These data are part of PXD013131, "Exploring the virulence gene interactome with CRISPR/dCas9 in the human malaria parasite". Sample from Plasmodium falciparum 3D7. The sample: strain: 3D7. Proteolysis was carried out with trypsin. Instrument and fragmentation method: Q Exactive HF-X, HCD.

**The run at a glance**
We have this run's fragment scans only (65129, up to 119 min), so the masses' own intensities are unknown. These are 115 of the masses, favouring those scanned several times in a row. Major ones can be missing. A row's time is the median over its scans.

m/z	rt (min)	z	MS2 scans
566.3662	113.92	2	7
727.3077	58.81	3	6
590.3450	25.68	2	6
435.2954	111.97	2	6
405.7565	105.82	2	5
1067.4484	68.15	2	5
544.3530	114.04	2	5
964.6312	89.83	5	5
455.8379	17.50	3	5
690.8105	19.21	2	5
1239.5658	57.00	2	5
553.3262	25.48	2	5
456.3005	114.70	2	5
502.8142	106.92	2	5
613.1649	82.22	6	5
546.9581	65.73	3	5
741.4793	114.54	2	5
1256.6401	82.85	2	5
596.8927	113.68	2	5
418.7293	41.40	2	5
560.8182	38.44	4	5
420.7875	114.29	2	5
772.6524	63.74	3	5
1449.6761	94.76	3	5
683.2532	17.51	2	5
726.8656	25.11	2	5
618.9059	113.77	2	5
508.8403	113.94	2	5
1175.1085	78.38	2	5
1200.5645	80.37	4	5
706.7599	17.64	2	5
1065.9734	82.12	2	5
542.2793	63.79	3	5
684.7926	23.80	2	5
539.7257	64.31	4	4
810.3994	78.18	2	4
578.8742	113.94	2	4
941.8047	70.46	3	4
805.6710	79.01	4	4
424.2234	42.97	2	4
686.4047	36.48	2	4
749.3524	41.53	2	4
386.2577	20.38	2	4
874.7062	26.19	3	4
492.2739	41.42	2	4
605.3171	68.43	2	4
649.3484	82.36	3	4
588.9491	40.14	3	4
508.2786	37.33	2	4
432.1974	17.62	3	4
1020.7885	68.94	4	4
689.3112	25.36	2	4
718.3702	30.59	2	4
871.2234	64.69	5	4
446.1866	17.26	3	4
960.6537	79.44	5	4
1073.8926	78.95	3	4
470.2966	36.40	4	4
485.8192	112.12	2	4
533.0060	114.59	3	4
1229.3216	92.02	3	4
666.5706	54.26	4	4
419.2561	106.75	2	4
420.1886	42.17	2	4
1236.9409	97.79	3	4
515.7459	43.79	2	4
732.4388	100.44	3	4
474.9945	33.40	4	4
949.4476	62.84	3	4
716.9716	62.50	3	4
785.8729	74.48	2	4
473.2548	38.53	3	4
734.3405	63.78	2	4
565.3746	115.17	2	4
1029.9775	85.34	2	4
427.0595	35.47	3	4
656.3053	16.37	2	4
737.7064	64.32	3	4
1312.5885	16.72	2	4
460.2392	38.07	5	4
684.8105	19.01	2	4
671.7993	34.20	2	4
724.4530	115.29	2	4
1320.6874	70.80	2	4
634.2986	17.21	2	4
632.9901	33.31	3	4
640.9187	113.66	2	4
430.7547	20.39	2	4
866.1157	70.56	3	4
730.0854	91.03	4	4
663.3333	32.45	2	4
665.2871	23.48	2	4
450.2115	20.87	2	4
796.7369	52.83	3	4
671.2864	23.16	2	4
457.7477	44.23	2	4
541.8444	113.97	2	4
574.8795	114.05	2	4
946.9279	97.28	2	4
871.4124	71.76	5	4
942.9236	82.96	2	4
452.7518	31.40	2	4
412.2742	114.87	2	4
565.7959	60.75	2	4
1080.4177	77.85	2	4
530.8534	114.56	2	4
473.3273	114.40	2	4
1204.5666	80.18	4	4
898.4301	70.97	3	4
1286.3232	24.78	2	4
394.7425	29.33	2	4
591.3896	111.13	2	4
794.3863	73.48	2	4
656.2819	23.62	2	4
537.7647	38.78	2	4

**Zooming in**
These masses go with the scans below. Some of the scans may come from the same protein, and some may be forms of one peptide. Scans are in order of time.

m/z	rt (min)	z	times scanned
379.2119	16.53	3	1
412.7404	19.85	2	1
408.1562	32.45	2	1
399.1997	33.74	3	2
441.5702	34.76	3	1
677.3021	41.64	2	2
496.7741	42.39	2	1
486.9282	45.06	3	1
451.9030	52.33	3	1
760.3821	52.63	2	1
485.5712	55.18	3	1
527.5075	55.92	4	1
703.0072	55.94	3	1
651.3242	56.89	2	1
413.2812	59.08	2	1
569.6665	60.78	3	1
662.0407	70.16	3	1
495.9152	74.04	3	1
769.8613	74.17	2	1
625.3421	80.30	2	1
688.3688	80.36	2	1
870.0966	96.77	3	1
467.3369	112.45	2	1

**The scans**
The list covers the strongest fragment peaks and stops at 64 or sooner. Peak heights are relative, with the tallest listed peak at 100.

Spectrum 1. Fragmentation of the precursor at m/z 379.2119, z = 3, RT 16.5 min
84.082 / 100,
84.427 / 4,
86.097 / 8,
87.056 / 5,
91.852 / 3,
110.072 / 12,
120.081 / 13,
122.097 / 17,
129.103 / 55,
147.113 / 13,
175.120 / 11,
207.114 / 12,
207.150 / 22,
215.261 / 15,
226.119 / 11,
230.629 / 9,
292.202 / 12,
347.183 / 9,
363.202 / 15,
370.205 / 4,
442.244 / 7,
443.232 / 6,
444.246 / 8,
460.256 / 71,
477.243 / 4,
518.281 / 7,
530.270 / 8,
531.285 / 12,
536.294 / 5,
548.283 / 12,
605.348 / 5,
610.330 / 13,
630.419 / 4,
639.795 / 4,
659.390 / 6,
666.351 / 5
Match: KSFNKAPTSR
Confidence: confident, 99%
Other candidates: n/a
From: Uncharacterized protein (PF3D7_0210900, O96191)
Peak labels: imm K-NH3 84.082, y(4) 460.256, b(3) 363.202, imm F 120.081, y(5) 531.285, y(1) 175.120, y(4)^2+ 230.629, y(4)-H2O 442.244, y(6) 659.390, y(4)-NH3 443.232, imm N 87.056, b(5) 605.348, b(4) 477.243

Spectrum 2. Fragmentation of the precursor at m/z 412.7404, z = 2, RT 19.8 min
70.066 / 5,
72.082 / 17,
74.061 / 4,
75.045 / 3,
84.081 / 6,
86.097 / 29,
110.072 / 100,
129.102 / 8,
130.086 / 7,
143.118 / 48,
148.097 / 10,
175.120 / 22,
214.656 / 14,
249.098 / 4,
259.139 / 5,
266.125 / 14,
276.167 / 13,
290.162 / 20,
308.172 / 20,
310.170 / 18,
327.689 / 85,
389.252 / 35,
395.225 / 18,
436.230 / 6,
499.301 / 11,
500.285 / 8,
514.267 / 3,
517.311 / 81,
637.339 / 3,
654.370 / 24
Match: GLHQITR
Confidence: confident, 99%
Other candidates: n/a
From: DNA/RNA-binding protein ALBA1 (ALBA1, Q8IAX8)
Peak labels: imm H 110.072, y(5)^2+ 327.689, y(4) 517.311, a(2) 143.118, y(3) 389.252, imm L/I 86.097, y(5) 654.370, y(1) 175.120, b(3) 308.172, b(3)-H2O 290.162, internal HQ 266.125, y(2) 276.167, y(4)-H2O 499.301, y(4)-NH3 500.285, b(4) 436.230, y(2)-NH3 259.139, imm T 74.061, y(5)-NH3 637.339

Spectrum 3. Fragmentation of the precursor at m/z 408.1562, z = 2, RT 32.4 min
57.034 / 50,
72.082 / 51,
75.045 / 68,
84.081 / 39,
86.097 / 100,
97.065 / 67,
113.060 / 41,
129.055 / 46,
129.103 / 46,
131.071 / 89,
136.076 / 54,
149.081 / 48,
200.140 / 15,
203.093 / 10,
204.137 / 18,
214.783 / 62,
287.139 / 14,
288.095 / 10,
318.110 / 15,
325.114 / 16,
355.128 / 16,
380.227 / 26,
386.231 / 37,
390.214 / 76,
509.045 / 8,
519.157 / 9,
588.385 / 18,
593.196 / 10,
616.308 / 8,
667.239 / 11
Match: none found

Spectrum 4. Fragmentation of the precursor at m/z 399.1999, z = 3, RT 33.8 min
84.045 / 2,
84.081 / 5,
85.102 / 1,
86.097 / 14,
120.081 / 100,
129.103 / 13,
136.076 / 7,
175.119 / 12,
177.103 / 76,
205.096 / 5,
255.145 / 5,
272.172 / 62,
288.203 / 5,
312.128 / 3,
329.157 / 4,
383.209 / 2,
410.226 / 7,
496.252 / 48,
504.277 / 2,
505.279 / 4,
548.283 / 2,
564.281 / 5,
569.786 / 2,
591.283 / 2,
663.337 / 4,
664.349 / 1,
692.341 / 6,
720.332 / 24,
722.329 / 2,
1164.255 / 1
Match: GFGDRVYEPR
Confidence: confident, 99%
Other candidates: n/a
From: DNA/RNA-binding protein ALBA1 (ALBA1, Q8IAX8)
Peak labels: imm F 120.081, a(2) 177.103, y(2) 272.172, y(8)^2+ 496.252, y(1) 175.119, imm Y 136.076, y(6)^2+ 410.226, b(2) 205.096, y(2)-NH3 255.145, y(4) 564.281, y(5) 663.337, internal GDR 329.157, internal RVYE 548.283, imm E-H2O 84.045, y(3)-H2O 383.209, y(9)^2+ 569.786

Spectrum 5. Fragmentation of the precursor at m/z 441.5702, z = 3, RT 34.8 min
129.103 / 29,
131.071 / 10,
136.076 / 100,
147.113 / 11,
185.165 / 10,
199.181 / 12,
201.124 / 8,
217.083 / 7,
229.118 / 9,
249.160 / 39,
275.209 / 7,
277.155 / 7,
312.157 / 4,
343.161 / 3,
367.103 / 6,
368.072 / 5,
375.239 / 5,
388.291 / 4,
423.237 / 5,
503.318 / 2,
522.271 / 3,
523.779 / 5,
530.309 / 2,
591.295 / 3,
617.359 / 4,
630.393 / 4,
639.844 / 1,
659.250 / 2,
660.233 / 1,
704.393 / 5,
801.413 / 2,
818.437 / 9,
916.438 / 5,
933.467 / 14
Match: YLLDNSNDIKK
Confidence: confident, 99%
Other candidates: n/a
From: High molecular weight rhoptry protein 2 (RhopH2, C0H571)
Peak labels: imm Y 136.076, a(2) 249.160, y(1)-H2O 129.103, y(8) 933.467, y(1) 147.113, y(7) 818.437, internal LD 229.118, internal LD-CO 201.124, y(2) 275.209, b(2) 277.155, y(9)^2+ 523.779, y(8)-NH3 916.438, y(6) 704.393, y(3) 388.291, y(5) 617.359, internal LDN 343.161, y(4) 503.318, y(7)-NH3 801.413

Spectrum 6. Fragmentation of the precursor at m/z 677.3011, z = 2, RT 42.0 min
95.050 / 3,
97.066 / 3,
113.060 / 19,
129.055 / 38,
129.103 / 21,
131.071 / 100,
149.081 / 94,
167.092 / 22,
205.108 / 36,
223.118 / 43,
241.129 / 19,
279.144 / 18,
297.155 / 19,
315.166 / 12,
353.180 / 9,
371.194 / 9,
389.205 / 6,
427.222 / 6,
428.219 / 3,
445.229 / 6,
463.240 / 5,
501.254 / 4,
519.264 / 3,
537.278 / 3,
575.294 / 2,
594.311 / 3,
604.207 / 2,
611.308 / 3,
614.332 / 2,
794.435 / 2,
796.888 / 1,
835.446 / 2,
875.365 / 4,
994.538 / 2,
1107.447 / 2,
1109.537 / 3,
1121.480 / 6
Match: no reliable match

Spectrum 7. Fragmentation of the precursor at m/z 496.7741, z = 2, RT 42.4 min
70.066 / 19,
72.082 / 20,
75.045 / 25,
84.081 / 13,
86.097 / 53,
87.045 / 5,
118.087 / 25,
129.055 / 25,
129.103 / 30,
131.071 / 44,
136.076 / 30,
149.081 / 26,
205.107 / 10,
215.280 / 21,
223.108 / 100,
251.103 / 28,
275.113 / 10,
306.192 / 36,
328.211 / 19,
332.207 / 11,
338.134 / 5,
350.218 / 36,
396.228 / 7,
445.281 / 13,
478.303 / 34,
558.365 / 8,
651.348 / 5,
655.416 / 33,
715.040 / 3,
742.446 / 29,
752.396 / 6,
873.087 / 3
Match: SYSPLGQIK
Confidence: confident, 99%
Other candidates: n/a
From: Rhomboid-like protease (PF3D7_0506900, Q8I433)
Peak labels: a(2) 223.108, imm L/I 86.097, y(6) 655.416, imm Y 136.076, y(1)-H2O 129.103, y(7) 742.446, b(2) 251.103, y(6)^2+ 328.211, imm P 70.066, y(4) 445.281, imm K-NH3 84.081, y(5) 558.365, internal PLGQ 396.228, b(3) 338.134

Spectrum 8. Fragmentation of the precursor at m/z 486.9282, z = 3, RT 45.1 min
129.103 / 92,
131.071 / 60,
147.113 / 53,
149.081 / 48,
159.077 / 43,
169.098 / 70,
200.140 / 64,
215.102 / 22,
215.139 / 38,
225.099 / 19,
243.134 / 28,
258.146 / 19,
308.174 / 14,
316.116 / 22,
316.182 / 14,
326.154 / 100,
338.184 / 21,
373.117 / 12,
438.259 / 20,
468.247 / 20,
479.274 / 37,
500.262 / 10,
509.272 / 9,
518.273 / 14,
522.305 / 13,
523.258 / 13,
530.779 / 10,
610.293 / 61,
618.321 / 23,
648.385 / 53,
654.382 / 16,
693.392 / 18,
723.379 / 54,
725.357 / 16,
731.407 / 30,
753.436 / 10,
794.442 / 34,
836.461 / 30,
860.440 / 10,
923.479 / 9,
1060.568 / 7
Match: not identified

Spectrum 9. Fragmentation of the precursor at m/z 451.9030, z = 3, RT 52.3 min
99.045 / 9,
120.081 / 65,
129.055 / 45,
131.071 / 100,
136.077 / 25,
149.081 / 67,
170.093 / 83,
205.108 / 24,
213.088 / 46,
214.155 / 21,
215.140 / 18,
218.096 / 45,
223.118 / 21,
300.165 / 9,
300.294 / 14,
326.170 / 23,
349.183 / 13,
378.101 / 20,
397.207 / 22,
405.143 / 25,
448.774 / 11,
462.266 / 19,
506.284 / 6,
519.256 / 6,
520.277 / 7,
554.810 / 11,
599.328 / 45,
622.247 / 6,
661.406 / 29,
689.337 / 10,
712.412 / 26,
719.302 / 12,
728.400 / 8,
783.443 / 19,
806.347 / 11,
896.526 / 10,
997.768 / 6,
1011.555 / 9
Match: NMPDLAIHISSR
Confidence: confident, 99%
Other candidates: n/a
From: Eukaryotic translation initiation factor 3 subunit C (PF3D7_1206200, Q8I5Y3)
Peak labels: a(2) 218.096, y(5) 599.328, y(6) 712.412, internal PDL 326.170, internal PDLA 397.207, y(4) 462.266, y(7) 783.443, y(3) 349.183, y(8)^2+ 448.774, y(10)^2+ 554.810, y(8) 896.526, y(5)^2+ 300.165, y(9) 1011.555, y(9)^2+ 506.284

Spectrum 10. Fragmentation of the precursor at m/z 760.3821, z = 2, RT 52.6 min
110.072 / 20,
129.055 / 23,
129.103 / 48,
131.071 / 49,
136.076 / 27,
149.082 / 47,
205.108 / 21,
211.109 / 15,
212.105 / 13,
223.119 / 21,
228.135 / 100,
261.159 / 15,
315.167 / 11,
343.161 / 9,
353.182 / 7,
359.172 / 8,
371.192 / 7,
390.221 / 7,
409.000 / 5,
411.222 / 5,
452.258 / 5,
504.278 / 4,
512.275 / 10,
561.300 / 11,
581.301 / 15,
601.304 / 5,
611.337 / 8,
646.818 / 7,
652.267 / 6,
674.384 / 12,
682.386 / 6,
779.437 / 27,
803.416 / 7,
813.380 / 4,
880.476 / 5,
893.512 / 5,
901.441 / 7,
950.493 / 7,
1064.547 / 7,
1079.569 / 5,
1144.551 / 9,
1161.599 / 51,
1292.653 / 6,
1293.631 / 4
Match: LNMPNFELGKDNK
Confidence: confident, 99%
Other candidates: n/a
From: Elongation factor 1-gamma, putative (PF3D7_1338300, A0A5K1K967)
Peak labels: b(2) 228.135, y(10) 1161.599, y(1)-H2O 129.103, b(2)-NH3 211.109, y(2) 261.159, y(10)^2+ 581.301, y(6) 674.384, y(5) 561.300, y(10)-NH3 1144.551, b(3) 359.172, y(8) 950.493, y(9) 1064.547, y(11)^2+ 646.818, y(7) 803.416, y(11) 1292.653, y(4) 504.278

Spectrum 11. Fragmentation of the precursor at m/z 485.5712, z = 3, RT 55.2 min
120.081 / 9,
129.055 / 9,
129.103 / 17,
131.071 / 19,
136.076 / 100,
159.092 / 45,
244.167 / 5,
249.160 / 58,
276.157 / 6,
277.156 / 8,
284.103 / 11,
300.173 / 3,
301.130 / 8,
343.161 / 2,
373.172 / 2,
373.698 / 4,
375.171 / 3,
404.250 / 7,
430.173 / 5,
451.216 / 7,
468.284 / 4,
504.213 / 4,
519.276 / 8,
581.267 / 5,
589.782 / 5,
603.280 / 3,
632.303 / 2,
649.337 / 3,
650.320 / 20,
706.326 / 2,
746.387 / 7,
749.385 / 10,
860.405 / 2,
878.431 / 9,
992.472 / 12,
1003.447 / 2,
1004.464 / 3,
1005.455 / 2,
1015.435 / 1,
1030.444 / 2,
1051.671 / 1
Match: YIWNEVMDKEK
Confidence: confident, 99%
Other candidates: n/a
From: Lysine-rich membrane-associated PHISTb protein (PF3D7_0532400, Q8I3F0)
Peak labels: imm Y 136.076, a(2) 249.160, imm W 159.092, y(5) 650.320, y(1)-H2O 129.103, y(8) 992.472, y(6) 749.385, y(7) 878.431, y(4) 519.276, internal WN 301.130, b(2) 277.156, y(3) 404.250, y(2) 276.157, y(9)^2+ 589.782, internal WNE 430.173, b(9)-H2O^2+ 581.267, internal MDKE 504.213, internal IW 300.173, internal MDK 375.171, internal NEV 343.161, internal DKE 373.172, b(5) 706.326, y(5)-H2O 632.303

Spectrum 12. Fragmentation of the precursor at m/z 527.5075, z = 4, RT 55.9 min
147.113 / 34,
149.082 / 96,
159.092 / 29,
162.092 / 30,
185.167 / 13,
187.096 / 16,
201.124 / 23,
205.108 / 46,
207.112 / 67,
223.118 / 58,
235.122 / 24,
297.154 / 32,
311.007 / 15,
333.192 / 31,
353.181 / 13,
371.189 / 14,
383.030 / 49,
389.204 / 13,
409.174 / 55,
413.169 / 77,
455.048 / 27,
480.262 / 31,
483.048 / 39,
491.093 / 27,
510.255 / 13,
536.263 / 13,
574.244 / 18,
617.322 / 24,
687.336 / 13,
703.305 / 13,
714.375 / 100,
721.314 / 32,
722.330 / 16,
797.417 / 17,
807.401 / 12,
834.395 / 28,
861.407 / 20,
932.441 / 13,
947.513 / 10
Match: FSNEKDLLNNAM[Oxidation]PHFWK
Confidence: confident, 99%
Other candidates: n/a
From: Elongation factor 1-gamma, putative (PF3D7_1338300, A0A5K1K967)
Peak labels: y(5) 714.375, a(2) 207.112, y(1) 147.113, b(6) 721.314, y(2) 333.192, y(3) 480.262, imm W 159.092, b(7) 834.395, y(4) 617.322, y(6) 861.407, y(7) 932.441, b(6)-H2O 703.305

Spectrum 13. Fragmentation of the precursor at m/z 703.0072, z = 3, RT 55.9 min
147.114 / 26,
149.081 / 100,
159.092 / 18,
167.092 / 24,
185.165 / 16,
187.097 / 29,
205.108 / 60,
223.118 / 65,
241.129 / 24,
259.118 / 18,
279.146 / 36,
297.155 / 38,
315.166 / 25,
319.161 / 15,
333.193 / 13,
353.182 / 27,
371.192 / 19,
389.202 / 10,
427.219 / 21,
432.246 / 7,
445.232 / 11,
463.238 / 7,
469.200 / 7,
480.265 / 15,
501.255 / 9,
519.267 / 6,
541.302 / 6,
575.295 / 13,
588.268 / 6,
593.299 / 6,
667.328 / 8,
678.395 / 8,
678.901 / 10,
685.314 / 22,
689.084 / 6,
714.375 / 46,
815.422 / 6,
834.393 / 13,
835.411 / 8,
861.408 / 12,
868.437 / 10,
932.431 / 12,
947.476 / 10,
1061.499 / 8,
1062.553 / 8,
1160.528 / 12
Same neutral mass as scan 12, at another charge and at about the same time. The peaks in common include that scan's b(7), y(1), y(2), y(3), y(5), y(6) and y(7).
Match: FSNEKDLLNNAM[Oxidation]PHFWK
Confidence: confident, 99%
Other candidates: n/a
From: Elongation factor 1-gamma, putative (PF3D7_1338300, A0A5K1K967)
Peak labels: y(5) 714.375, y(1) 147.114, imm W 159.092, y(3) 480.265, y(2) 333.193, b(7) 834.393, y(9) 1160.528, y(6) 861.408, y(7) 932.431, b(8) 947.476, y(3)-NH3 463.238, b(5)-H2O 588.268, y(13)^2+ 815.422

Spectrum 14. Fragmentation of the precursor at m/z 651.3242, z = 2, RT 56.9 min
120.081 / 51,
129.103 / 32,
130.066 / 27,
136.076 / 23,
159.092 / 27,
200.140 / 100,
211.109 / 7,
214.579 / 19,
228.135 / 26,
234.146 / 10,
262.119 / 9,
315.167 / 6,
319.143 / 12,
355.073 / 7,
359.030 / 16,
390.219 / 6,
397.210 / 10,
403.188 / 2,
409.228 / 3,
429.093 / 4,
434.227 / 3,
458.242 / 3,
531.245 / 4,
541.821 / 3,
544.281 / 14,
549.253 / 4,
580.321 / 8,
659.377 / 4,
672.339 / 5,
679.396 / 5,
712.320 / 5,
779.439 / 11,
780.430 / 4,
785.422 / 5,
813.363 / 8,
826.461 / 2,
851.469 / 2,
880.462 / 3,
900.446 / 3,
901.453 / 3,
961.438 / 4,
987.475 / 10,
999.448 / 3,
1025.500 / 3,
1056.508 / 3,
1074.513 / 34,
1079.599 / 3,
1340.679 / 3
Match: NLSSDLQFYSK
Confidence: confident, 99%
Other candidates: n/a
From: Inositol-3-phosphate synthase 1 (INO1, Q8I3Y8)
Peak labels: a(2) 200.140, imm F 120.081, y(9) 1074.513, y(1)-H2O 129.103, b(2) 228.135, imm Y 136.076, y(4) 544.281, y(2) 234.146, y(8) 987.475, y(3) 397.210, b(2)-NH3 211.109, b(3) 315.167, y(5) 672.339, y(6) 785.422, y(7) iso1 901.453, y(7) 900.446, y(9)-H2O 1056.508

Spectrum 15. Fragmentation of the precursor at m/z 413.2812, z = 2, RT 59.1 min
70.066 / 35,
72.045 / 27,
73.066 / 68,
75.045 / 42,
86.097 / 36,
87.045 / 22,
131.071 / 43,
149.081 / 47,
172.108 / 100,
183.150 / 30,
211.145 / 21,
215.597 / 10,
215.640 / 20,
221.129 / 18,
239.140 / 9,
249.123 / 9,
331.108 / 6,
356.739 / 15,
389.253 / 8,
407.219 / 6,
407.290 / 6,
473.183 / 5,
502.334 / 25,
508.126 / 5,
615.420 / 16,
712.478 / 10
Match: LPLLLTR
Confidence: fairly confident, 95%
Other candidates: n/a
From: AP-2 complex subunit alpha, putative (PF3D7_0617100, C6KT12)
Peak labels: imm L/I 86.097, imm P 70.066, a(2) 183.150, y(4) 502.334, b(2) 211.145, y(5) 615.420, y(6)^2+ 356.739, y(6) 712.478, y(3) 389.253

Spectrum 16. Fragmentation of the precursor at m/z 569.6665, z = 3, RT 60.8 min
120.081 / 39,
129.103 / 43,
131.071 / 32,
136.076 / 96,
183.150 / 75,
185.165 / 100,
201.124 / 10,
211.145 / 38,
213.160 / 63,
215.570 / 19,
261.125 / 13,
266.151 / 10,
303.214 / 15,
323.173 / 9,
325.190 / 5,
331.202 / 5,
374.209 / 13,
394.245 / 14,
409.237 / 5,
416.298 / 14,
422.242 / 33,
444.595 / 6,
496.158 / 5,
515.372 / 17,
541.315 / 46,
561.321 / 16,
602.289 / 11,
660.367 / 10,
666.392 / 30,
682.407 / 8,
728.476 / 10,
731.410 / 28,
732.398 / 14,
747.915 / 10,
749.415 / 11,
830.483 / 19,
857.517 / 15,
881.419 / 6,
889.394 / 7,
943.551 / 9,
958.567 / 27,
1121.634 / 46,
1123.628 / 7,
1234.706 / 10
Match: VLYPIYTENVVLKR
Confidence: confident, 99%
Other candidates: n/a
From: Rhomboid-like protease (PF3D7_0506900, Q8I433)
Peak labels: a(2) 185.165, imm Y 136.076, internal PI-CO 183.150, b(2) 213.160, y(9) 1121.634, internal PI 211.145, y(11)^2+ 666.392, b(6)-H2O 731.410, y(8) 958.567, y(4) 515.372, y(9)^2+ 561.321, y(7) 857.517, y(2) 303.214, y(3) 416.298, internal YP 261.125, internal LYP 374.209, b(6) 749.415, y(10) 1234.706, y(6) 728.476, y(12)^2+ 747.915, y(11)^3+ 444.595

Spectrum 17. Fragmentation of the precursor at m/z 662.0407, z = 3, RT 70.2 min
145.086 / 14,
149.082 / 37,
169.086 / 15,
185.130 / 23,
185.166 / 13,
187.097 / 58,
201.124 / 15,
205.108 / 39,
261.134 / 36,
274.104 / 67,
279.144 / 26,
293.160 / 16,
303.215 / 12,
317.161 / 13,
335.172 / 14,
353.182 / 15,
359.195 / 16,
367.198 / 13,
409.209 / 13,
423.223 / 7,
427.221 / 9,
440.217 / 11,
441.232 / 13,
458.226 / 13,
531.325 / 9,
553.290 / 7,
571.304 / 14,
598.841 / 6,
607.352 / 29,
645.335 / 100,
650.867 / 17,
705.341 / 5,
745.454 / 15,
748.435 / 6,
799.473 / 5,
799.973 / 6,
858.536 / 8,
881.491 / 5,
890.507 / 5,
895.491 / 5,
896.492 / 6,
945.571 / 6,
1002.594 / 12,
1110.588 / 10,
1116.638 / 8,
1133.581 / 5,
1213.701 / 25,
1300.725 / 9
Match: TGDIALLSPNGSLTIIDRK
Confidence: confident, 99%
Other candidates: n/a
From: Long-chain-fatty-acid--CoA ligase (PF3D7_0525100, Q8I3L4)
Peak labels: b(3) 274.104, y(11)^2+ 607.352, y(11) 1213.701, y(12)^2+ 650.867, internal GSLT 359.195, y(6) 745.454, b(6) 571.304, b(5) 458.226, y(9) 1002.594, y(2) 303.215, b(5)-H2O 440.217, y(4) 531.325, y(12) 1300.725, y(7) 858.536, y(10) 1116.638, b(6)-H2O 553.290, y(11)-NH3^2+ 598.841, y(15)^2+ iso1 799.973, y(8) 945.571, y(15)^2+ 799.473

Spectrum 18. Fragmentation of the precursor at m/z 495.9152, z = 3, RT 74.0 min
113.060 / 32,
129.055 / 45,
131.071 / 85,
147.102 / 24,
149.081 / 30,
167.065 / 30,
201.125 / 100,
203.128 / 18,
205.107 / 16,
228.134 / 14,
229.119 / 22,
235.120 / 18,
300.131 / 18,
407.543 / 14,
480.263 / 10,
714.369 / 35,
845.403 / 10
Match: DLLNNAMPHFWK
Confidence: fairly confident, 90%
Other candidates: n/a
From: Elongation factor 1-gamma, putative (PF3D7_1338300, A0A5K1K967)
Peak labels: a(2) 201.125, y(5) 714.369, b(2) 229.119, internal NNA 300.131, y(3) 480.263, y(6) 845.403

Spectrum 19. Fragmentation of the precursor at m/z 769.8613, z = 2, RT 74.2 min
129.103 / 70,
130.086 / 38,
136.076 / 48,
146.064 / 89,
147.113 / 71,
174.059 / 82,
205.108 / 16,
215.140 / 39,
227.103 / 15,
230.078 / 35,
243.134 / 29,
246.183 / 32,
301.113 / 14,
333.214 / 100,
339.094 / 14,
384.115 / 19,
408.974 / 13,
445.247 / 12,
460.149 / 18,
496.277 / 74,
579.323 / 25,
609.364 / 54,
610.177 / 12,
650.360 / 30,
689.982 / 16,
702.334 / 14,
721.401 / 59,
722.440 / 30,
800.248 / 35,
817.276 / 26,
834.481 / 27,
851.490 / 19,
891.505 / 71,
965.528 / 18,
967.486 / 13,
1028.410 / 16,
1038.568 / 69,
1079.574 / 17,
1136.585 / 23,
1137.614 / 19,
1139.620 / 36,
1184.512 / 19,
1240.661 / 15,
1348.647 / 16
Match: [Acetyl]-MDNGNNEILYSVK
Confidence: confident, 99%
Other candidates: n/a
From: Long-chain-fatty-acid--CoA ligase (PF3D7_0525100, Q8I3L4)
Peak labels: y(3) 333.214, a(1) 146.064, b(1) 174.059, y(4) 496.277, y(1) 147.113, y(1)-H2O 129.103, y(5) 609.364, imm Y 136.076, internal EI-CO 215.140, y(1)-NH3 130.086, b(7)-NH3 800.248, internal DN 230.078, y(2) 246.183, y(6) 722.440, internal EI 243.134, b(7) 817.276, y(10) 1136.585, y(7) 851.490, y(8) 965.528, b(4) 460.149, y(9) 1079.574, y(12)-NH3 1348.647

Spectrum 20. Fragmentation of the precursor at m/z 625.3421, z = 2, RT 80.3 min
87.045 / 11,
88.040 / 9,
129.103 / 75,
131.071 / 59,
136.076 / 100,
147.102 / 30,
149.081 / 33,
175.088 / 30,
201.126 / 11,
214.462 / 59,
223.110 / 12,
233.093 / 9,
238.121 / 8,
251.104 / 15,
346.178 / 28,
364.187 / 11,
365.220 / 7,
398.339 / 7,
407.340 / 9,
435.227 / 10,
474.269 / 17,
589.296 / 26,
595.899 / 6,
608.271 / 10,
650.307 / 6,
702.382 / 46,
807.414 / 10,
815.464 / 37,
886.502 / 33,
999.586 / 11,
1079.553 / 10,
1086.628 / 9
Match: YSLAILDELGR
Confidence: confident, 99%
Other candidates: n/a
From: DNA mismatch repair protein (PF3D7_0505500, Q8I447)
Peak labels: imm Y 136.076, y(6) 702.382, y(7) 815.464, y(8) 886.502, b(3)-H2O 346.178, y(5) 589.296, y(4) 474.269, b(2) 251.104, a(2) 223.110, internal SL 201.126, y(9) 999.586, b(3) 364.187, b(4) 435.227, imm D 88.040, b(2)-H2O 233.093, y(10) 1086.628

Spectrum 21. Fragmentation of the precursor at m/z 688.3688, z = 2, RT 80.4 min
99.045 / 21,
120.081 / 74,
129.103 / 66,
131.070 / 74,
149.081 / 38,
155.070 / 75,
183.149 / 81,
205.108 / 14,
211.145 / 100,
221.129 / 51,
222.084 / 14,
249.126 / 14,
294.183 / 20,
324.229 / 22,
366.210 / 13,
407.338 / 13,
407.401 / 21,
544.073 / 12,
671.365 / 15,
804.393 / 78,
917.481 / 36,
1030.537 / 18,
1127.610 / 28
Match: FTPLLPSYYFK
Confidence: fairly confident, 90%
Other candidates: n/a
From: Kelch domain-containing protein, putative (PF3D7_1125700, Q8IIA7)
Peak labels: y(6) 804.393, imm F 120.081, y(1)-H2O 129.103, a(2) 221.129, y(7) 917.481, y(9) 1127.610, internal PLL 324.229, y(2) 294.183, b(2) 249.126

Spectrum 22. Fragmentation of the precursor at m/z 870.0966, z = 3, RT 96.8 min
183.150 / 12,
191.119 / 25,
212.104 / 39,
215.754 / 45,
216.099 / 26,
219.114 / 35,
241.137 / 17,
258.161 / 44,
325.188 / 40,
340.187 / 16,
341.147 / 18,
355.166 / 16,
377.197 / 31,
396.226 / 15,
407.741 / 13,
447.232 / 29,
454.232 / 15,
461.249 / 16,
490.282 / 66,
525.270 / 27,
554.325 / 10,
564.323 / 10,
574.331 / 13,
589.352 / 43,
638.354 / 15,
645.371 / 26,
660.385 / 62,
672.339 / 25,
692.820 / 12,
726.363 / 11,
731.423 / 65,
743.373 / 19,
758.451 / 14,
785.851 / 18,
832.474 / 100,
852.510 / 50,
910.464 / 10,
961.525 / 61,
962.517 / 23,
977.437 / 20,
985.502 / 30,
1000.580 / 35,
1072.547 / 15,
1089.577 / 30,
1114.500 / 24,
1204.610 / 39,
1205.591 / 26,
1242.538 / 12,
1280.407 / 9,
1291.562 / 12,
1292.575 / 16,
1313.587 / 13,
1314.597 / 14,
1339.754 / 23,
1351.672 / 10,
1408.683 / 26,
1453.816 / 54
Match: FAEPNIAEISQGFDQETAAVIMAR
Confidence: confident, 99%
Other candidates: n/a
From: Protein transport protein SEC23 (pfsec23, Q8IB60)
Peak labels: y(8) 832.474, y(4) 490.282, y(7) 731.423, y(6) 660.385, y(9) 961.525, y(5) 589.352, internal PNI 325.188, y(11) 1204.610, internal PN 212.104, b(2) 219.114, y(3) 377.197, y(10) 1089.577, b(9) 985.502, internal PNIAE 525.270, y(13) 1408.683, internal SQ 216.099, b(6) 672.339, a(2) 191.119, b(7) 743.373, internal EPN 341.147, internal PNIAEI 638.354, internal EPNI 454.232, internal PNIA 396.226, b(10) 1072.547, y(8)-H2O^2+ 407.741, y(12) 1351.672

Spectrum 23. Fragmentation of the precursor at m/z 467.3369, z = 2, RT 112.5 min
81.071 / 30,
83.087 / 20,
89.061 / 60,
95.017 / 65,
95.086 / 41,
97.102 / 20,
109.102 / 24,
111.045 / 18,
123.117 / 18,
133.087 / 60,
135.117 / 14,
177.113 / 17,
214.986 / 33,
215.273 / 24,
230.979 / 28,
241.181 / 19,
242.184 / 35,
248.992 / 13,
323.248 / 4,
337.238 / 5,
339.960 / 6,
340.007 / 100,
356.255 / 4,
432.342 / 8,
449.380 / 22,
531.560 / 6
Match: no reliable match

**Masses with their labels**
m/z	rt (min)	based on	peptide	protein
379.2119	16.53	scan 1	KSFNKAPTSR	Uncharacterized protein (O96191)
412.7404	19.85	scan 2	GLHQITR	ALBA1
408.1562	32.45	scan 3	unassigned	-
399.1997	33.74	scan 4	GFGDRVYEPR	ALBA1
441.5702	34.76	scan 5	YLLDNSNDIKK	RhopH2
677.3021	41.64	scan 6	unassigned	-
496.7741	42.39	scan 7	SYSPLGQIK	Rhomboid-like protease (Q8I433)
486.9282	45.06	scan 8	unassigned	-
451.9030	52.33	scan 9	NMPDLAIHISSR	Eukaryotic translation initiation factor 3 subunit C (Q8I5Y3)
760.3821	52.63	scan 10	LNMPNFELGKDNK	Elongation factor 1-gamma, putative (A0A5K1K967)
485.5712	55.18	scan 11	YIWNEVMDKEK	Lysine-rich membrane-associated PHISTb protein (Q8I3F0)
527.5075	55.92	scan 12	FSNEKDLLNNAM[Oxidation]PHFWK	Elongation factor 1-gamma, putative (A0A5K1K967)
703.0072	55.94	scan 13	FSNEKDLLNNAM[Oxidation]PHFWK	Elongation factor 1-gamma, putative (A0A5K1K967)
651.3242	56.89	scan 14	NLSSDLQFYSK	INO1
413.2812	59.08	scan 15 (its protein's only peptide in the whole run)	LPLLLTR	AP-2 complex subunit alpha, putative (C6KT12) (rests on one peptide)
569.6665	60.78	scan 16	VLYPIYTENVVLKR	Rhomboid-like protease (Q8I433)
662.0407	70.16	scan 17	TGDIALLSPNGSLTIIDRK	Long-chain-fatty-acid--CoA ligase (Q8I3L4)
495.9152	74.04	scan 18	DLLNNAMPHFWK	Elongation factor 1-gamma, putative (A0A5K1K967)
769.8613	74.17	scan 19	[Acetyl]-MDNGNNEILYSVK	Long-chain-fatty-acid--CoA ligase (Q8I3L4)
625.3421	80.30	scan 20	YSLAILDELGR	DNA mismatch repair protein (Q8I447)
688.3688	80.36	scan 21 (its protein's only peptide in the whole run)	FTPLLPSYYFK	Kelch domain-containing protein, putative (Q8IIA7) (rests on one peptide)
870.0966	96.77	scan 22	FAEPNIAEISQGFDQETAAVIMAR	pfsec23
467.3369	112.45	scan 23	unassigned	-

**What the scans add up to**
- Scans 2 and 4: 2 peptides of DNA/RNA-binding protein ALBA1 (ALBA1, Q8IAX8). These scans cover residues 65-71 and 167-176 of its 248 residues.
- Scans 7 and 16: 2 peptides of Rhomboid-like protease (PF3D7_0506900, Q8I433). These scans cover residues 369-382 and 710-718 of its 759 residues.
- Scans 10, 12, 13 and 18: 3 peptides of Elongation factor 1-gamma, putative (PF3D7_1338300, A0A5K1K967). These scans cover residues 28-40 and 272-288 of its 411 residues.
- Scans 17 and 19: 2 peptides of Long-chain-fatty-acid--CoA ligase (PF3D7_0525100, Q8I3L4). These scans cover residues 1-13 and 513-531 of its 673 residues.